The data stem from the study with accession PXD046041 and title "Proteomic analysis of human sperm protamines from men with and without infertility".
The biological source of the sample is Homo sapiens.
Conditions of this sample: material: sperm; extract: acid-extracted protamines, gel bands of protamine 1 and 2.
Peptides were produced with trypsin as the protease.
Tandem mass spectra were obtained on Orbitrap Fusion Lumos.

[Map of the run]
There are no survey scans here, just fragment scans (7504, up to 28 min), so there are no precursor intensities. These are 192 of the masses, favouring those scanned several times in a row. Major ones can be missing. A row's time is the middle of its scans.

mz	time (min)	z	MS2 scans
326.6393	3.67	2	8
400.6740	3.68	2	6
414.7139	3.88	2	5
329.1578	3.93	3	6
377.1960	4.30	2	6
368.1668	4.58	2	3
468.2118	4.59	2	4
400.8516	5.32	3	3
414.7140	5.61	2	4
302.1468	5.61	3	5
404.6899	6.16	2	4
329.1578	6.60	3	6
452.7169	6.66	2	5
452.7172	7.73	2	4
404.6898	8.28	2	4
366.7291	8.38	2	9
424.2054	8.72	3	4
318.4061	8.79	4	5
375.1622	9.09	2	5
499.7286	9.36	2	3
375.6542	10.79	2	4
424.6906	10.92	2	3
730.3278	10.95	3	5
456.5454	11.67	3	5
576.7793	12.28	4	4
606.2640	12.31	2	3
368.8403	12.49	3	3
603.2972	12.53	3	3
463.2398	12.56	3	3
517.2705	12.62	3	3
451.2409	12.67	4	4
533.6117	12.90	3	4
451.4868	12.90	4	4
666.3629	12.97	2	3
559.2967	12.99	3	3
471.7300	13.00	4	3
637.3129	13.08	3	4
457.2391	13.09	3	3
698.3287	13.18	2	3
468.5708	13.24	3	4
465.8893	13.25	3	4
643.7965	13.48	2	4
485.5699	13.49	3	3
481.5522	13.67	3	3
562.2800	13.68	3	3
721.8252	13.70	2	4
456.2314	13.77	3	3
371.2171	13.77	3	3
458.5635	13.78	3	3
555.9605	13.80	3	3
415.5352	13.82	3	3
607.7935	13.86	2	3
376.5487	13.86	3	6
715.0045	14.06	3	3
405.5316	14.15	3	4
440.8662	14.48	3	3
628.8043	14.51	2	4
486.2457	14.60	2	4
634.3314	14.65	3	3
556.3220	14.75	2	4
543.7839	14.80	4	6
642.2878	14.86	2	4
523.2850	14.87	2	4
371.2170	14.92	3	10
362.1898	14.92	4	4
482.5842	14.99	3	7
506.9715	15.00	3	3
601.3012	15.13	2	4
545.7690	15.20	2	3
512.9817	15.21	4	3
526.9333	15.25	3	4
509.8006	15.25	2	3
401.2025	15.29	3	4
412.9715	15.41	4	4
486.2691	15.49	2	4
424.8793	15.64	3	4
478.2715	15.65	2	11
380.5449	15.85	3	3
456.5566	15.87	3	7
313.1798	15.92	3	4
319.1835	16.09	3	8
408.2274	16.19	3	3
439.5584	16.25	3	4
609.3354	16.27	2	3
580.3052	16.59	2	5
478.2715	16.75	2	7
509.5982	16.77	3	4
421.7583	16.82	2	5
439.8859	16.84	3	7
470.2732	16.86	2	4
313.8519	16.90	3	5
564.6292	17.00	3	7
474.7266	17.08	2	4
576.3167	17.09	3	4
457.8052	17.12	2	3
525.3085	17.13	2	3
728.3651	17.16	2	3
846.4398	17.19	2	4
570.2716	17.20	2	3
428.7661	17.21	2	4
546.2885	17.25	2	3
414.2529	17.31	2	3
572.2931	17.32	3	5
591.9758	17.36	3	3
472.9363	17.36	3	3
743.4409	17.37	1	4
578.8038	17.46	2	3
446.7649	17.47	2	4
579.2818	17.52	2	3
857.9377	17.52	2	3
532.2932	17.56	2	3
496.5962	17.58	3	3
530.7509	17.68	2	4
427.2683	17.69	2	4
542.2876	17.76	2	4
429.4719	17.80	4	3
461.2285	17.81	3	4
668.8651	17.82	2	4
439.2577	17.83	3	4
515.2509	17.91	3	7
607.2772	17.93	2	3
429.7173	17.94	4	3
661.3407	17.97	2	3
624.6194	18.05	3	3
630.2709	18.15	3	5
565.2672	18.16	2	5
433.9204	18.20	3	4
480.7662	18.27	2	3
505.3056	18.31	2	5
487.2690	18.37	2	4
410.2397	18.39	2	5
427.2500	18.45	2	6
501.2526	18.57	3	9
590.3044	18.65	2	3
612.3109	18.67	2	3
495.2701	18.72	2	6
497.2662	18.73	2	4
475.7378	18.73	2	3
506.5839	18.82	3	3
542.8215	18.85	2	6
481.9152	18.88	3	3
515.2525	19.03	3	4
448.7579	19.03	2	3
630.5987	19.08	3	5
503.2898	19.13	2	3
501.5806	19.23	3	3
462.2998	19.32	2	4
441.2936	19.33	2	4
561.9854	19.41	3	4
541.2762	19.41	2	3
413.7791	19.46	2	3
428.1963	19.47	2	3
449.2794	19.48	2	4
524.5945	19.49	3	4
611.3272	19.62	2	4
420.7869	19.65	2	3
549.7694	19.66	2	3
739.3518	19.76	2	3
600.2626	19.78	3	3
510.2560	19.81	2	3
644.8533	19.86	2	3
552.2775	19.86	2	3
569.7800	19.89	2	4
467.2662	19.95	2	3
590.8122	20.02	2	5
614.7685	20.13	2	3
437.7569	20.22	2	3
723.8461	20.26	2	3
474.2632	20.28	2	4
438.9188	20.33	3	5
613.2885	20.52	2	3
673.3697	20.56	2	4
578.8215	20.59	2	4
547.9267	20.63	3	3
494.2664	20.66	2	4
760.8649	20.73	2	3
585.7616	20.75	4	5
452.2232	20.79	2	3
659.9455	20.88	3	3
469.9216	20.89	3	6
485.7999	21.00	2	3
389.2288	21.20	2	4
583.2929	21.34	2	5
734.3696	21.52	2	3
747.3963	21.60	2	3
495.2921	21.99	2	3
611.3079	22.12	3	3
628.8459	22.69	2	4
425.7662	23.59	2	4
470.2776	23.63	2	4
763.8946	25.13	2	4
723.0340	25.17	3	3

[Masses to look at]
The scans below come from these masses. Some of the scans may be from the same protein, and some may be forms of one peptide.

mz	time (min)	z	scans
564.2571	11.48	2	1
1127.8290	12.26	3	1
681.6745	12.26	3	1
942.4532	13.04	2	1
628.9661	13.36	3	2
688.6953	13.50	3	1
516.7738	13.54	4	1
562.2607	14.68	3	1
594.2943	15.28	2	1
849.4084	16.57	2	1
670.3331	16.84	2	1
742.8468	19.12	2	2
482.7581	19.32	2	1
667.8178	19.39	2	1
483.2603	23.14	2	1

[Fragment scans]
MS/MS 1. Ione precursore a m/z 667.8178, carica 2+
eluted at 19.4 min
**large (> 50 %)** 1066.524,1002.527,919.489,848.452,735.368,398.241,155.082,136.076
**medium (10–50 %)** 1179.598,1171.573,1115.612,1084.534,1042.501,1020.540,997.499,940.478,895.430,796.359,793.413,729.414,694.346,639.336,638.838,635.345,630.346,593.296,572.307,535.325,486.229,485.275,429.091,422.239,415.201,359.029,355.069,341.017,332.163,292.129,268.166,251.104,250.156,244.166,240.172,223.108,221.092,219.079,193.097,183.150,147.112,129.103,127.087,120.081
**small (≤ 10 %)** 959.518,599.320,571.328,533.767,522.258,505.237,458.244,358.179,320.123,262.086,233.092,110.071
Best match: YSSGFVTADM[+15.9949]IK (prob. 99%)
From: NADH-cytochrome b5 reductase 2 (CYB5R2, Q6BCY4)
Peaks accounted for:
y1	147.112
y4	522.258
y5	593.296
y6	694.346
y7	793.413
y8	940.478
y9	997.499
y10	1084.534
y11	1171.573
b2	251.104
y1-H2O	129.103
y4-NH3	505.237
y6-CH4SO	630.346
y7-CH4SO	729.414
y10-CH4SO	1020.540
y10-H2O	1066.524
y10-H2O++	533.767
b2-H2O	233.092
b3-H2O	320.123
a2	223.108
int(SGF)	292.129
F immonium	120.081
Y immonium	136.076
Likely interfering peptide: GPIM[+15.9949]ALYSSPGPK (2+), giving b2 155.082, y2 244.166, b3 268.166, y4 398.241, b4 415.201, y5 485.275, y6 572.307, b6 599.320, y7 735.368, y8 848.452, y9 919.489

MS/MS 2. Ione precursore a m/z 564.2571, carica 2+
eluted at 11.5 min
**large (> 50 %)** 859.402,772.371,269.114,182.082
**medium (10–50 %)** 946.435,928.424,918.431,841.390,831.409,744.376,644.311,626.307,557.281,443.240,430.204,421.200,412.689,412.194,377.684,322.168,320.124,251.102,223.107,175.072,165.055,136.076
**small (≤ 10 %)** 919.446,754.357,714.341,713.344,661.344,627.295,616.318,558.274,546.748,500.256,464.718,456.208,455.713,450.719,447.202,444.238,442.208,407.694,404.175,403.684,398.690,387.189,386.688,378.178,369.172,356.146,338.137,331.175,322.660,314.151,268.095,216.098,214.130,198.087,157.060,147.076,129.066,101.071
Best match: GRTQGGSQSSY (prob. 99%)
From: Semenogelin-2 (SEMG2, Q02383)
Peaks accounted for:
y1	182.082
y2	269.114
y3	356.146
b2	214.130
b4	443.240
b5	500.256
b6	557.281
b7	644.311
b7++	322.660
b8	772.371
b8++	386.688
b9	859.402
b9++	430.204
b10	946.435
y2-H2O	251.102
y3-H2O	338.137
b7-H2O	626.307
b8-H2O	754.357
b8-H2O++	377.684
b8-NH3++	378.178
b9-H2O	841.390
b9-H2O++	421.200
b10-H2O	928.424
b10-H2O++	464.718
a7	616.318
a8	744.376
a9	831.409
int(SS-CO)	147.076
int(SS-H2O)	157.060
int(SS)	175.072
int(SQ-H2O)	198.087
int(SQ)	216.098
Q immonium	101.071
Y immonium	136.076

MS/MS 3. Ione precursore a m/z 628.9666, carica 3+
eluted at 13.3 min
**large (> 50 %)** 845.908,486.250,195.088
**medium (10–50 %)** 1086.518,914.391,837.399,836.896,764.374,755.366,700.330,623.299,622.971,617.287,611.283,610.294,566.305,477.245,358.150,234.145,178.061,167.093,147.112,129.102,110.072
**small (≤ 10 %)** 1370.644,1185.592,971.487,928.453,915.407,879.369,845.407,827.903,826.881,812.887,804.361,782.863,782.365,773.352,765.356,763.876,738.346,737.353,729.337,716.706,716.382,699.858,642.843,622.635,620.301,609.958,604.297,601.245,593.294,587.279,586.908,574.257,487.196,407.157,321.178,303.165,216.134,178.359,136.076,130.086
Best match: GHYQ[+0.9840]NVVDVREEHSSK (prob. 95%)
From: Semenogelin-2 (SEMG2, Q02383)
Peaks accounted for:
y1	147.112
y2	234.145
y3	321.178
y5	587.279
y8	971.487
y8++	486.250
y9	1086.518
y10	1185.592
y10++	593.294
y11++	642.843
y12++	699.858
y13++	764.374
y14++	845.908
y15+++	609.958
b2	195.088
b3	358.150
b4	487.196
b5	601.245
b8	914.391
b13++	782.863
y1-H2O	129.102
y1-NH3	130.086
y2-H2O	216.134
y3-H2O	303.165
y8-H2O++	477.245
y13-H2O++	755.366
y14-H2O++	836.896
y14-NH3++	837.399
a2	167.093
precursor-H2O+++	622.971
precursor-NH3+++	623.299
int(YQ[+0.9840]N)	407.157
H immonium	110.072
Y immonium	136.076
y15+++ iso1	610.294

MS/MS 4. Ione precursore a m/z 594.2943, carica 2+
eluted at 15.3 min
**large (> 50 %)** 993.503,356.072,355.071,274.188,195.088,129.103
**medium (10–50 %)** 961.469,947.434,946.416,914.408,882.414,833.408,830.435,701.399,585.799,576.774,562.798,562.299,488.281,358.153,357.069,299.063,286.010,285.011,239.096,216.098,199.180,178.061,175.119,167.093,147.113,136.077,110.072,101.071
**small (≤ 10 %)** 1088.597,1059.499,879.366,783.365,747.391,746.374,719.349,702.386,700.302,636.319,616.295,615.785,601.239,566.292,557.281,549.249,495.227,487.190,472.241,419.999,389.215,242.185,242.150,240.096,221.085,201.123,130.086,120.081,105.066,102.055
Compared with scan 3, the neutral mass is about 697.30 Da lighter. The peaks in common include that scan's b2, b3, b4, b5 and b8. Moved by the same mass: that scan's y8 to 274.188 (y2 here), y9 to 389.215 (y3 here), y10 to 488.281 (y4 here).
Best match: GHYQ[+0.9840]NVVDVR (prob. 95%); alternatively GHYQN[+0.9840]VVDVR (prob. 5%)
The peaks do not settle the modification site.
From: Semenogelin-2 (SEMG2, Q02383)
Peaks accounted for (best match):
y1	175.119
y2	274.188
y3	389.215
y4	488.281
y6	701.399
y7	830.435
y8	993.503
b2	195.088
b3	358.153
b4	487.190
b5	601.239
b6	700.302
b8	914.408
a2	167.093
H immonium	110.072
Y immonium	136.077

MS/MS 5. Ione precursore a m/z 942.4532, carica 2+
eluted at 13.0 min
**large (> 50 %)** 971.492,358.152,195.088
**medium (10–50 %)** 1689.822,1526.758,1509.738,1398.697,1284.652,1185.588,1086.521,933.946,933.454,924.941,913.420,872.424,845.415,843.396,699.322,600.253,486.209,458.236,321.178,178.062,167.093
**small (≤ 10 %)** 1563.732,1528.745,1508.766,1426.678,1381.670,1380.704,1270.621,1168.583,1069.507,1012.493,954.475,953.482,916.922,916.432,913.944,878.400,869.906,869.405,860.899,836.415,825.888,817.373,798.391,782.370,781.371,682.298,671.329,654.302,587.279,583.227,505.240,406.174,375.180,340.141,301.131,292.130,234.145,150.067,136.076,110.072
Relative to scan 3, the neutral mass is about 0.99 Da lighter. Shared peaks include scan 3's b2, b3, y2, y3, y5, y8, y9 and y10. Moved by the same mass, divided by the ion's charge: scan 3's b4 to 486.209, b5 to 600.253, b8 to 913.420, b13++ to 782.370, y14++ to 845.415.
Best match: GHYQNVVDVREEHSSK (prob. 99%)
From: Semenogelin-2 (SEMG2, Q02383)
Peaks accounted for:
y2	234.145
y3	321.178
y4	458.236
y5	587.279
y7	872.424
y8	971.492
y9	1086.521
y10	1185.588
y11	1284.652
y12	1398.697
y13	1526.758
y14	1689.822
y14++	845.415
y15++	913.944
b2	195.088
b3	358.152
b4	486.209
b5	600.253
b6	699.322
b7	798.391
b8	913.420
b9	1012.493
b10	1168.583
b12	1426.678
b13	1563.732
b13++	782.370
b14++	825.888
b15++	869.405
y8-H2O	953.482
y8-NH3	954.475
y12-NH3	1381.670
y13-NH3	1509.738
y14-H2O++	836.415
b3-H2O	340.141
b5-NH3	583.227
b6-NH3	682.298
b7-NH3	781.371
b14-NH3++	817.373
a2	167.093
a6	671.329
precursor-H2O++	933.454
precursor-NH3++	933.946
int(YQ)	292.130
int(HY)	301.131
int(YQN)	406.174
int(YQNV)	505.240
H immonium	110.072
Y immonium	136.076
b15++ iso1	869.906

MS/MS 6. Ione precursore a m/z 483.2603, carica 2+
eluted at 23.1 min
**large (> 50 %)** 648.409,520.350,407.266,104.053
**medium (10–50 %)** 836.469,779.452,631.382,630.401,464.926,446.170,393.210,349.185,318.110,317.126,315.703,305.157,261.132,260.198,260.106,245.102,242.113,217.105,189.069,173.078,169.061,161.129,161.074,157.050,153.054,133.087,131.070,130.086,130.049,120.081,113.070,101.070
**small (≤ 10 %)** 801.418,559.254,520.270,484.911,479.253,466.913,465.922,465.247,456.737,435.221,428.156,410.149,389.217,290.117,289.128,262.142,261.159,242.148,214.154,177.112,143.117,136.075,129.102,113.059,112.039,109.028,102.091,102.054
Best match: EGMLM[+15.9949]KIK (prob. 95%)
From: Fibronectin type III and SPRY domain-containing protein 1 (FSD1, Q9BTV5)
Peaks accounted for:
y2	260.198
y5	648.409
y6	779.452
y7	836.469
b3	318.110
y1-H2O	129.102
y1-NH3	130.086
y5-NH3	631.382
b2-H2O	169.061
a1	102.054
a3	290.117
int(LM[+15.9949]K)	389.217
M immonium	104.053

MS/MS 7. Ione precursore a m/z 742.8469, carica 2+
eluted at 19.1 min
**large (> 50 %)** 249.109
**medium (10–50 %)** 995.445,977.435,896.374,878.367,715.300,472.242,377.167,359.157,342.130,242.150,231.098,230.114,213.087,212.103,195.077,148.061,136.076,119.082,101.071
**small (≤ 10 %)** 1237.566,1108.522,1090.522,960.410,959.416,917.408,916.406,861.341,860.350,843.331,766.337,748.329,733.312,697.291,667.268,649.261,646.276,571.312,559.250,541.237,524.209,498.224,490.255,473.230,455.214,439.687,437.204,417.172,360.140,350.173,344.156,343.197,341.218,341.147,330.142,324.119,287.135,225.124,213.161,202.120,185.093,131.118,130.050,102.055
Best match: TQGGSQSSYVLQTE (prob. 99%)
From: Semenogelin-2 (SEMG2, Q02383)
Peaks accounted for:
y1	148.061
y2	249.109
y3	377.167
y4	490.255
b2	230.114
b3	287.135
b4	344.156
b6	559.250
b7	646.276
b8	733.312
b9	896.374
b10	995.445
b11	1108.522
y1-H2O	130.050
y2-H2O	231.098
y3-H2O	359.157
y3-NH3	360.140
y4-H2O	472.242
y5-H2O	571.312
y12-H2O	1237.566
b2-H2O	212.103
b2-NH3	213.087
b6-H2O	541.237
b8-H2O	715.300
b9-H2O	878.367
b10-H2O	977.435
b11-H2O	1090.522
a2	202.120
int(VL)	213.161
int(LQ)	242.150
int(QGGS)	330.142
int(VLQ)	341.218
int(LQT)	343.197
int(SYV)	350.173
int(SSYV)	437.204
Q immonium	101.071
E immonium	102.055
Y immonium	136.076

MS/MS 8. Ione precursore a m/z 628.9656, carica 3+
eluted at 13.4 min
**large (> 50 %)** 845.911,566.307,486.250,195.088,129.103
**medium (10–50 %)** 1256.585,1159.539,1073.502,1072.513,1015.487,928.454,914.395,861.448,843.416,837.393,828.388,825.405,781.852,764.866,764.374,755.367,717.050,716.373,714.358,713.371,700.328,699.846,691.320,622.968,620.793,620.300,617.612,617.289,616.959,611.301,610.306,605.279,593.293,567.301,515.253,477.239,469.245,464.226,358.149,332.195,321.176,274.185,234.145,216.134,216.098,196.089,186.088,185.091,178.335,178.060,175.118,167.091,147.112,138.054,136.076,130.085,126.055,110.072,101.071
Same precursor as scan 3 and at about the same time. The peaks in common include that scan's y1, y2, y3, y8++, y10++, y12++, y13++ and y14++.
Best match: GHYQ[+0.9840]NVVDVREEHSSK (prob. 85%); alternatively GHYQN[+0.9840]VVDVREEHSSK (prob. 15%)
The peaks do not settle the modification site.
From: Semenogelin-2 (SEMG2, Q02383)
Peaks accounted for (best match):
y1	147.112
y2	234.145
y3	321.176
y8++	486.250
y10++	593.293
y12++	699.846
y13++	764.374
y14++	845.911
b2	195.088
b3	358.149
b8	914.395
y1-H2O	129.103
y1-NH3	130.085
y2-H2O	216.134
y8-H2O++	477.239
y13-H2O++	755.367
y14-NH3++	837.393
a2	167.091
precursor-H2O+++	622.968
H immonium	110.072
Y immonium	136.076

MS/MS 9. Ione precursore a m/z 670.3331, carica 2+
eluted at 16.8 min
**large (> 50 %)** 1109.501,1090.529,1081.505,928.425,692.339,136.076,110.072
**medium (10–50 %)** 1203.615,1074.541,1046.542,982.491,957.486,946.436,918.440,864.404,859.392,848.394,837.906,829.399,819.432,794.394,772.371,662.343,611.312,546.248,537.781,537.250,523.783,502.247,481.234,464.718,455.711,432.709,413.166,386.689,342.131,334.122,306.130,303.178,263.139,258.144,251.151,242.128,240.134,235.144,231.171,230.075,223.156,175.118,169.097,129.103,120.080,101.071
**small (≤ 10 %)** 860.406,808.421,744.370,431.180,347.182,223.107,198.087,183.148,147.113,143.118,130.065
Relative to scan 2, the neutral mass is about 212.15 Da heavier. The peaks in common include scan 2's b8, b8++ and b10.
Best match: GRTQGGSQSSYVL (prob. 75%)
From: Semenogelin-2 (SEMG2, Q02383), if the peptide is right
Peaks accounted for:
y2	231.171
b8	772.371
b8++	386.689
b10	946.436
b11	1109.501
b10-H2O	928.425
b10-H2O++	464.718
b11-H2O++	546.248
a10	918.440
a11	1081.505
Q immonium	101.071
Y immonium	136.076

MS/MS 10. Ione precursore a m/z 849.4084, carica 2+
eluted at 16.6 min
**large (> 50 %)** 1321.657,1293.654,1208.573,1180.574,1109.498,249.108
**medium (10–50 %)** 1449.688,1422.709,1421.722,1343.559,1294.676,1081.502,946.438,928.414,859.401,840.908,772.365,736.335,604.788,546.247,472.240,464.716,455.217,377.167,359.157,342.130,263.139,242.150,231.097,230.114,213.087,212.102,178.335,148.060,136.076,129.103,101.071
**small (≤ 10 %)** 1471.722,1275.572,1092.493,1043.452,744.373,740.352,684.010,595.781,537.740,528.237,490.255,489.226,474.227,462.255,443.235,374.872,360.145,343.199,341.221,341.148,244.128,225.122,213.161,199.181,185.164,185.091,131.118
Compared with scan 7, the neutral mass is about 213.12 Da heavier. Shared peaks include scan 7's y1, y2, y3 and y4. Moved by the same mass: that scan's b2 to 443.235 (b4 here), b6 to 772.365 (b8 here), b7 to 859.401 (b9 here), b8 to 946.438 (b10 here), b9 to 1109.498 (b11 here).
Best match: GRTQGGSQSSYVLQTE (prob. 99%)
From: Semenogelin-2 (SEMG2, Q02383)
Peaks accounted for:
y1	148.060
y2	249.108
y3	377.167
y4	490.255
b4	443.235
b8	772.365
b9	859.401
b10	946.438
b11	1109.498
b12	1208.573
b12++	604.788
b13	1321.657
b14	1449.688
y2-H2O	231.097
y3-H2O	359.157
y3-NH3	360.145
y4-H2O	472.240
b10-H2O	928.414
b10-H2O++	464.716
b11-H2O++	546.247
b12-H2O++	595.781
a8	744.373
a11	1081.502
a12	1180.574
a13	1293.654
a14	1421.722
precursor-NH3++	840.908
int(VL-CO)	185.164
int(TQ-H2O)	212.102
int(VL)	213.161
int(TQ)	230.114
int(LQ)	242.150
int(YV)	263.139
int(VLQ)	341.221
int(LQT)	343.199
Q immonium	101.071
Y immonium	136.076

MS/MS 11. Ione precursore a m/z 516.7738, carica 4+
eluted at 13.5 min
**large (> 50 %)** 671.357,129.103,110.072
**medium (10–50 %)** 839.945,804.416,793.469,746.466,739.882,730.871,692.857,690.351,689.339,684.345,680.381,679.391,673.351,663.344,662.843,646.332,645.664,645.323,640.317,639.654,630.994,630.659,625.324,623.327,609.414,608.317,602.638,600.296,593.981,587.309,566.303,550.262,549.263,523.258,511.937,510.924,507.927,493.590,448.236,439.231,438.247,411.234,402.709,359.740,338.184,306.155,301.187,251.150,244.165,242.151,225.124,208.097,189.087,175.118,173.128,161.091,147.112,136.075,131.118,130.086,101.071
Best match: LQTSLHPAHQ[+0.9840]DRLQHGPK (prob. 55%); alternatively LQTSLHPAHQDRLQ[+0.9840]HGPK (prob. 15%); alternatively LQTSLHPAHQDR[+0.9840]LQHGPK (prob. 10%)
The peaks do not settle the modification site.
From: Semenogelin-2 (SEMG2, Q02383), if the peptide is right
Peaks accounted for (best match):
y1	147.112
y2	244.165
y3	301.187
y4	438.247
y5	566.303
y6	679.391
y12++	692.857
y13+++	507.927
y16+++	608.317
b2	242.151
b6	680.381
y1-H2O	129.103
y1-NH3	130.086
y10-NH3++	600.296
b2-NH3	225.124
b6-NH3	663.344
b12-H2O++	684.345
int(HPA)	306.155
int(SLH)	338.184
int(TSLH)	439.231
Q immonium	101.071
H immonium	110.072

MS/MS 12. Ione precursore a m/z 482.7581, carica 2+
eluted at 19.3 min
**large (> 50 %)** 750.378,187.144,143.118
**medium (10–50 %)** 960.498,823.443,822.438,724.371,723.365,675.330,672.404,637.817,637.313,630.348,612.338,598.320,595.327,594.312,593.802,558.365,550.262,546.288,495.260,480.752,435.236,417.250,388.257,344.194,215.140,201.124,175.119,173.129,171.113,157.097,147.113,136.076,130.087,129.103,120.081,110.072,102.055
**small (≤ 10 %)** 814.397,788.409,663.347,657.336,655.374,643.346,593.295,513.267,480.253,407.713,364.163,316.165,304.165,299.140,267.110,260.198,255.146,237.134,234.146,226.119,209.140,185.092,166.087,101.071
Best match: TLSIDYPR (prob. 99%)
From: Probable inactive ribonuclease-like protein 13 (RNASE13, Q5GAN3)
Peaks accounted for:
y1	175.119
y3	435.236
y4	550.262
y5	663.347
y6	750.378
b2	215.140
y2-NH3	255.146
b6-H2O	675.330
a2	187.144
Y immonium	136.076

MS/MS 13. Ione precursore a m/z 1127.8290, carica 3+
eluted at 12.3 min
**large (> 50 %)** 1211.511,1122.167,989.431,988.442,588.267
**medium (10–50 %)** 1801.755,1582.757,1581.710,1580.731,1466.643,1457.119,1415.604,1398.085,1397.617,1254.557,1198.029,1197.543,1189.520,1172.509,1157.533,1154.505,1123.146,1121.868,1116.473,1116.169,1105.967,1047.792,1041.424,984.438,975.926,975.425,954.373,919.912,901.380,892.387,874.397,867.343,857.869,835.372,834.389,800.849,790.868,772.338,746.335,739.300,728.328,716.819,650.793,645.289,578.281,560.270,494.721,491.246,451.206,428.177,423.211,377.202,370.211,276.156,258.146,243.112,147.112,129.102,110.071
Best match: GGQAHHGTQNPSQDQGNSPSGKGLSSQ[+0.9840]C[+57.0215]SNTEK (prob. 85%); alternatively GGQAHHGTQNPSQDQGNSPSGKGLSSQC[+57.0215]SN[+0.9840]TEK (prob. 10%)
The peaks do not settle the modification site.
From: Semenogelin-2 (SEMG2, Q02383)
Peaks accounted for (best match):
y1	147.112
y2	276.156
y3	377.202
y4	491.246
y5	578.281
y7	867.343
y8	954.373
y9	1041.424
y10	1154.505
y11	1211.511
y15	1580.731
y15++	790.868
y16++	834.389
y18++	919.912
y23++	1197.543
y24++	1254.557
y27++	1397.617
b3	243.112
b5	451.206
b6	588.267
b7	645.289
b8	746.335
b9	874.397
b10	988.442
b10++	494.721
b12	1172.509
b13++	650.793
b14	1415.604
b15++	772.338
b16++	800.849
b17++	857.869
b18	1801.755
b18++	901.380
y1-H2O	129.102
y2-H2O	258.146
y5-H2O	560.270
y14-NH3	1466.643
y19-NH3++	975.425
y28-H2O++	1457.119
b8-H2O	728.328
b18-H2O++	892.387
b20-H2O++	984.438
b23-NH3++	1105.967
a5	423.211
precursor-NH3+++	1122.167
int(PSGK)	370.211
int(PSQD)	428.177
H immonium	110.071
y19-NH3++ iso1	975.926

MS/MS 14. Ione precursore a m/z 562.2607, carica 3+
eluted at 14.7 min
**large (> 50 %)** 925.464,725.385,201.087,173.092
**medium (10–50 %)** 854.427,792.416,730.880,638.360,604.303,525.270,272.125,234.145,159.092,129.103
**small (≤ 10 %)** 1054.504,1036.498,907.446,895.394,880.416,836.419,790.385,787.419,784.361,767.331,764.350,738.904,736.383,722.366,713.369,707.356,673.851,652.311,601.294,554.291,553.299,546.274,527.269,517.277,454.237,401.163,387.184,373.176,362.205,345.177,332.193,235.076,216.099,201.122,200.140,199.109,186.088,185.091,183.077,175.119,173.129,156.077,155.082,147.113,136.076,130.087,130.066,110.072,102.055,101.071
Best match: TPNPNQDQWSGQNAK (prob. 90%)
From: Semenogelin-2 (SEMG2, Q02383)
Peaks accounted for:
y1	147.113
y3	332.193
y5	517.277
y6	604.303
y7	790.385
b2	199.109
b6	652.311
b7	767.331
b8	895.394
y1-H2O	129.103
y1-NH3	130.087
y2-H2O	200.140
y2-NH3	201.122
y7-NH3++	387.184
Q immonium	101.071
W immonium	159.092

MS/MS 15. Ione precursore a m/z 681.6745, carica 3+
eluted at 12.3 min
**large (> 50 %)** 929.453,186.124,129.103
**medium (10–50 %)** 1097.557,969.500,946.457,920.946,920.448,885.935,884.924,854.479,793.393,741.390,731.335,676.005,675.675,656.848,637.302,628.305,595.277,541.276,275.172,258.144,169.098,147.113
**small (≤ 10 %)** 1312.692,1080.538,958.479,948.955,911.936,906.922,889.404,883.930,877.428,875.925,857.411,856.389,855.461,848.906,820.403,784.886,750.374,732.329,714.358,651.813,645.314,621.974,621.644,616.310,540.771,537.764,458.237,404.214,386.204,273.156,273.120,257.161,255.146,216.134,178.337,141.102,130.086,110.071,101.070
Best match: GKSGQSADSKQDLLSHEQK (prob. 99%)
From: Semenogelin-2 (SEMG2, Q02383)
Peaks accounted for:
y1	147.113
y2	275.172
y3	404.214
y4	541.276
y5	628.305
y6	741.390
y7	854.479
y8	969.500
y9	1097.557
y11	1312.692
y11++	656.848
y12++	714.358
y14++	793.393
y16++	885.935
y17++	929.453
b2	186.124
b3	273.156
b5	458.237
b7	616.310
b8	731.335
b10	946.457
b11++	537.764
b12++	595.277
b13++	651.813
b16++	820.403
b17++	884.924
b18++	948.955
y1-H2O	129.103
y1-NH3	130.086
y2-H2O	257.161
y2-NH3	258.144
y3-H2O	386.204
y9-NH3	1080.538
y9-NH3++	540.771
y14-NH3++	784.886
y15-NH3++	848.906
y16-NH3++	877.428
y17-H2O++	920.448
y17-NH3++	920.946
b2-NH3	169.098
b3-H2O	255.146
b17-H2O++	875.925
precursor-H2O+++	675.675
precursor-NH3+++	676.005
int(KS)	216.134
int(SGQ)	273.120
Q immonium	101.070
H immonium	110.071

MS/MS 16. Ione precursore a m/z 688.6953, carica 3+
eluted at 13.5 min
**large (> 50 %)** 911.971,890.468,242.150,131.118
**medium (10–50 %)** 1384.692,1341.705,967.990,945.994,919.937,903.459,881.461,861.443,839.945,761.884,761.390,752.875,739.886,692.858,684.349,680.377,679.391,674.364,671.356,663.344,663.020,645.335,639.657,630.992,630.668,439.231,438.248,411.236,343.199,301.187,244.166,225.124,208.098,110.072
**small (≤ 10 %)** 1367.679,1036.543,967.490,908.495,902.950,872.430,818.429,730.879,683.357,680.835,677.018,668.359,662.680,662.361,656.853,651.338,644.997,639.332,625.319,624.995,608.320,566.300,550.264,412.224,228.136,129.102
Best match: LQTSLHPAHQ[+0.9840]DRLQHGPK (prob. 55%)
From: Semenogelin-2 (SEMG2, Q02383), if the peptide is right
Peaks accounted for:
y2	244.166
y3	301.187
y4	438.248
y5	566.300
y6	679.391
y12++	692.858
y13++	761.390
y15++	861.443
y16++	911.971
y16+++	608.320
b2	242.150
b3	343.199
b6	680.377
y1-H2O	129.102
y13-NH3++	752.875
y16-NH3++	903.459
y17-NH3++	967.490
b2-NH3	225.124
b4-H2O	412.224
b6-H2O	662.361
b6-NH3	663.344
b12-H2O	1367.679
b12-H2O++	684.349
int(TSLH)	439.231
H immonium	110.072
y17-NH3++ iso1	967.990

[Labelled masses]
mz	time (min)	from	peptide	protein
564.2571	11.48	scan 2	GRTQGGSQSSY	SEMG2
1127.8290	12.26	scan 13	GGQAHHGTQNPSQDQGNSPSGKGLSSQ[+0.9840]C[+57.0215]SNTEK (site uncertain)	SEMG2
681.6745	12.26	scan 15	GKSGQSADSKQDLLSHEQK	SEMG2
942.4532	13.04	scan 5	GHYQNVVDVREEHSSK	SEMG2
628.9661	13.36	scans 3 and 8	GHYQ[+0.9840]NVVDVREEHSSK	SEMG2
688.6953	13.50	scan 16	LQTSLHPAHQ[+0.9840]DRLQHGPK (uncertain)	SEMG2, if the peptide is right
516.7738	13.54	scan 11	LQTSLHPAHQ[+0.9840]DRLQHGPK (uncertain)	SEMG2, if the peptide is right
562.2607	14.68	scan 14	TPNPNQDQWSGQNAK	SEMG2
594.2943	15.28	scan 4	GHYQ[+0.9840]NVVDVR (site uncertain)	SEMG2
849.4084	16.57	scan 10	GRTQGGSQSSYVLQTE	SEMG2
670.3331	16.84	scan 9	GRTQGGSQSSYVL (uncertain)	SEMG2, if the peptide is right
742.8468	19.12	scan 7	TQGGSQSSYVLQTE	SEMG2
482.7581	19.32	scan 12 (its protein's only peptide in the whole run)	TLSIDYPR	RNASE13 (rests on one peptide)
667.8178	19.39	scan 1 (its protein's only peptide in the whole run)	YSSGFVTADM[+15.9949]IK	CYB5R2 (rests on one peptide)
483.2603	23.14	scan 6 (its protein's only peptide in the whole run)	EGMLM[+15.9949]KIK	FSD1 (rests on one peptide)

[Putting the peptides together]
- Scans 2, 3, 4, 5, 7, 8, 10, 13, 14 and 15: 8 peptides of Semenogelin-2 (SEMG2, Q02383). These scans cover residues 132-164, 184-199, 218-233 and 510-543 of its 582 residues. Scans 9, 11 and 16 may belong here too.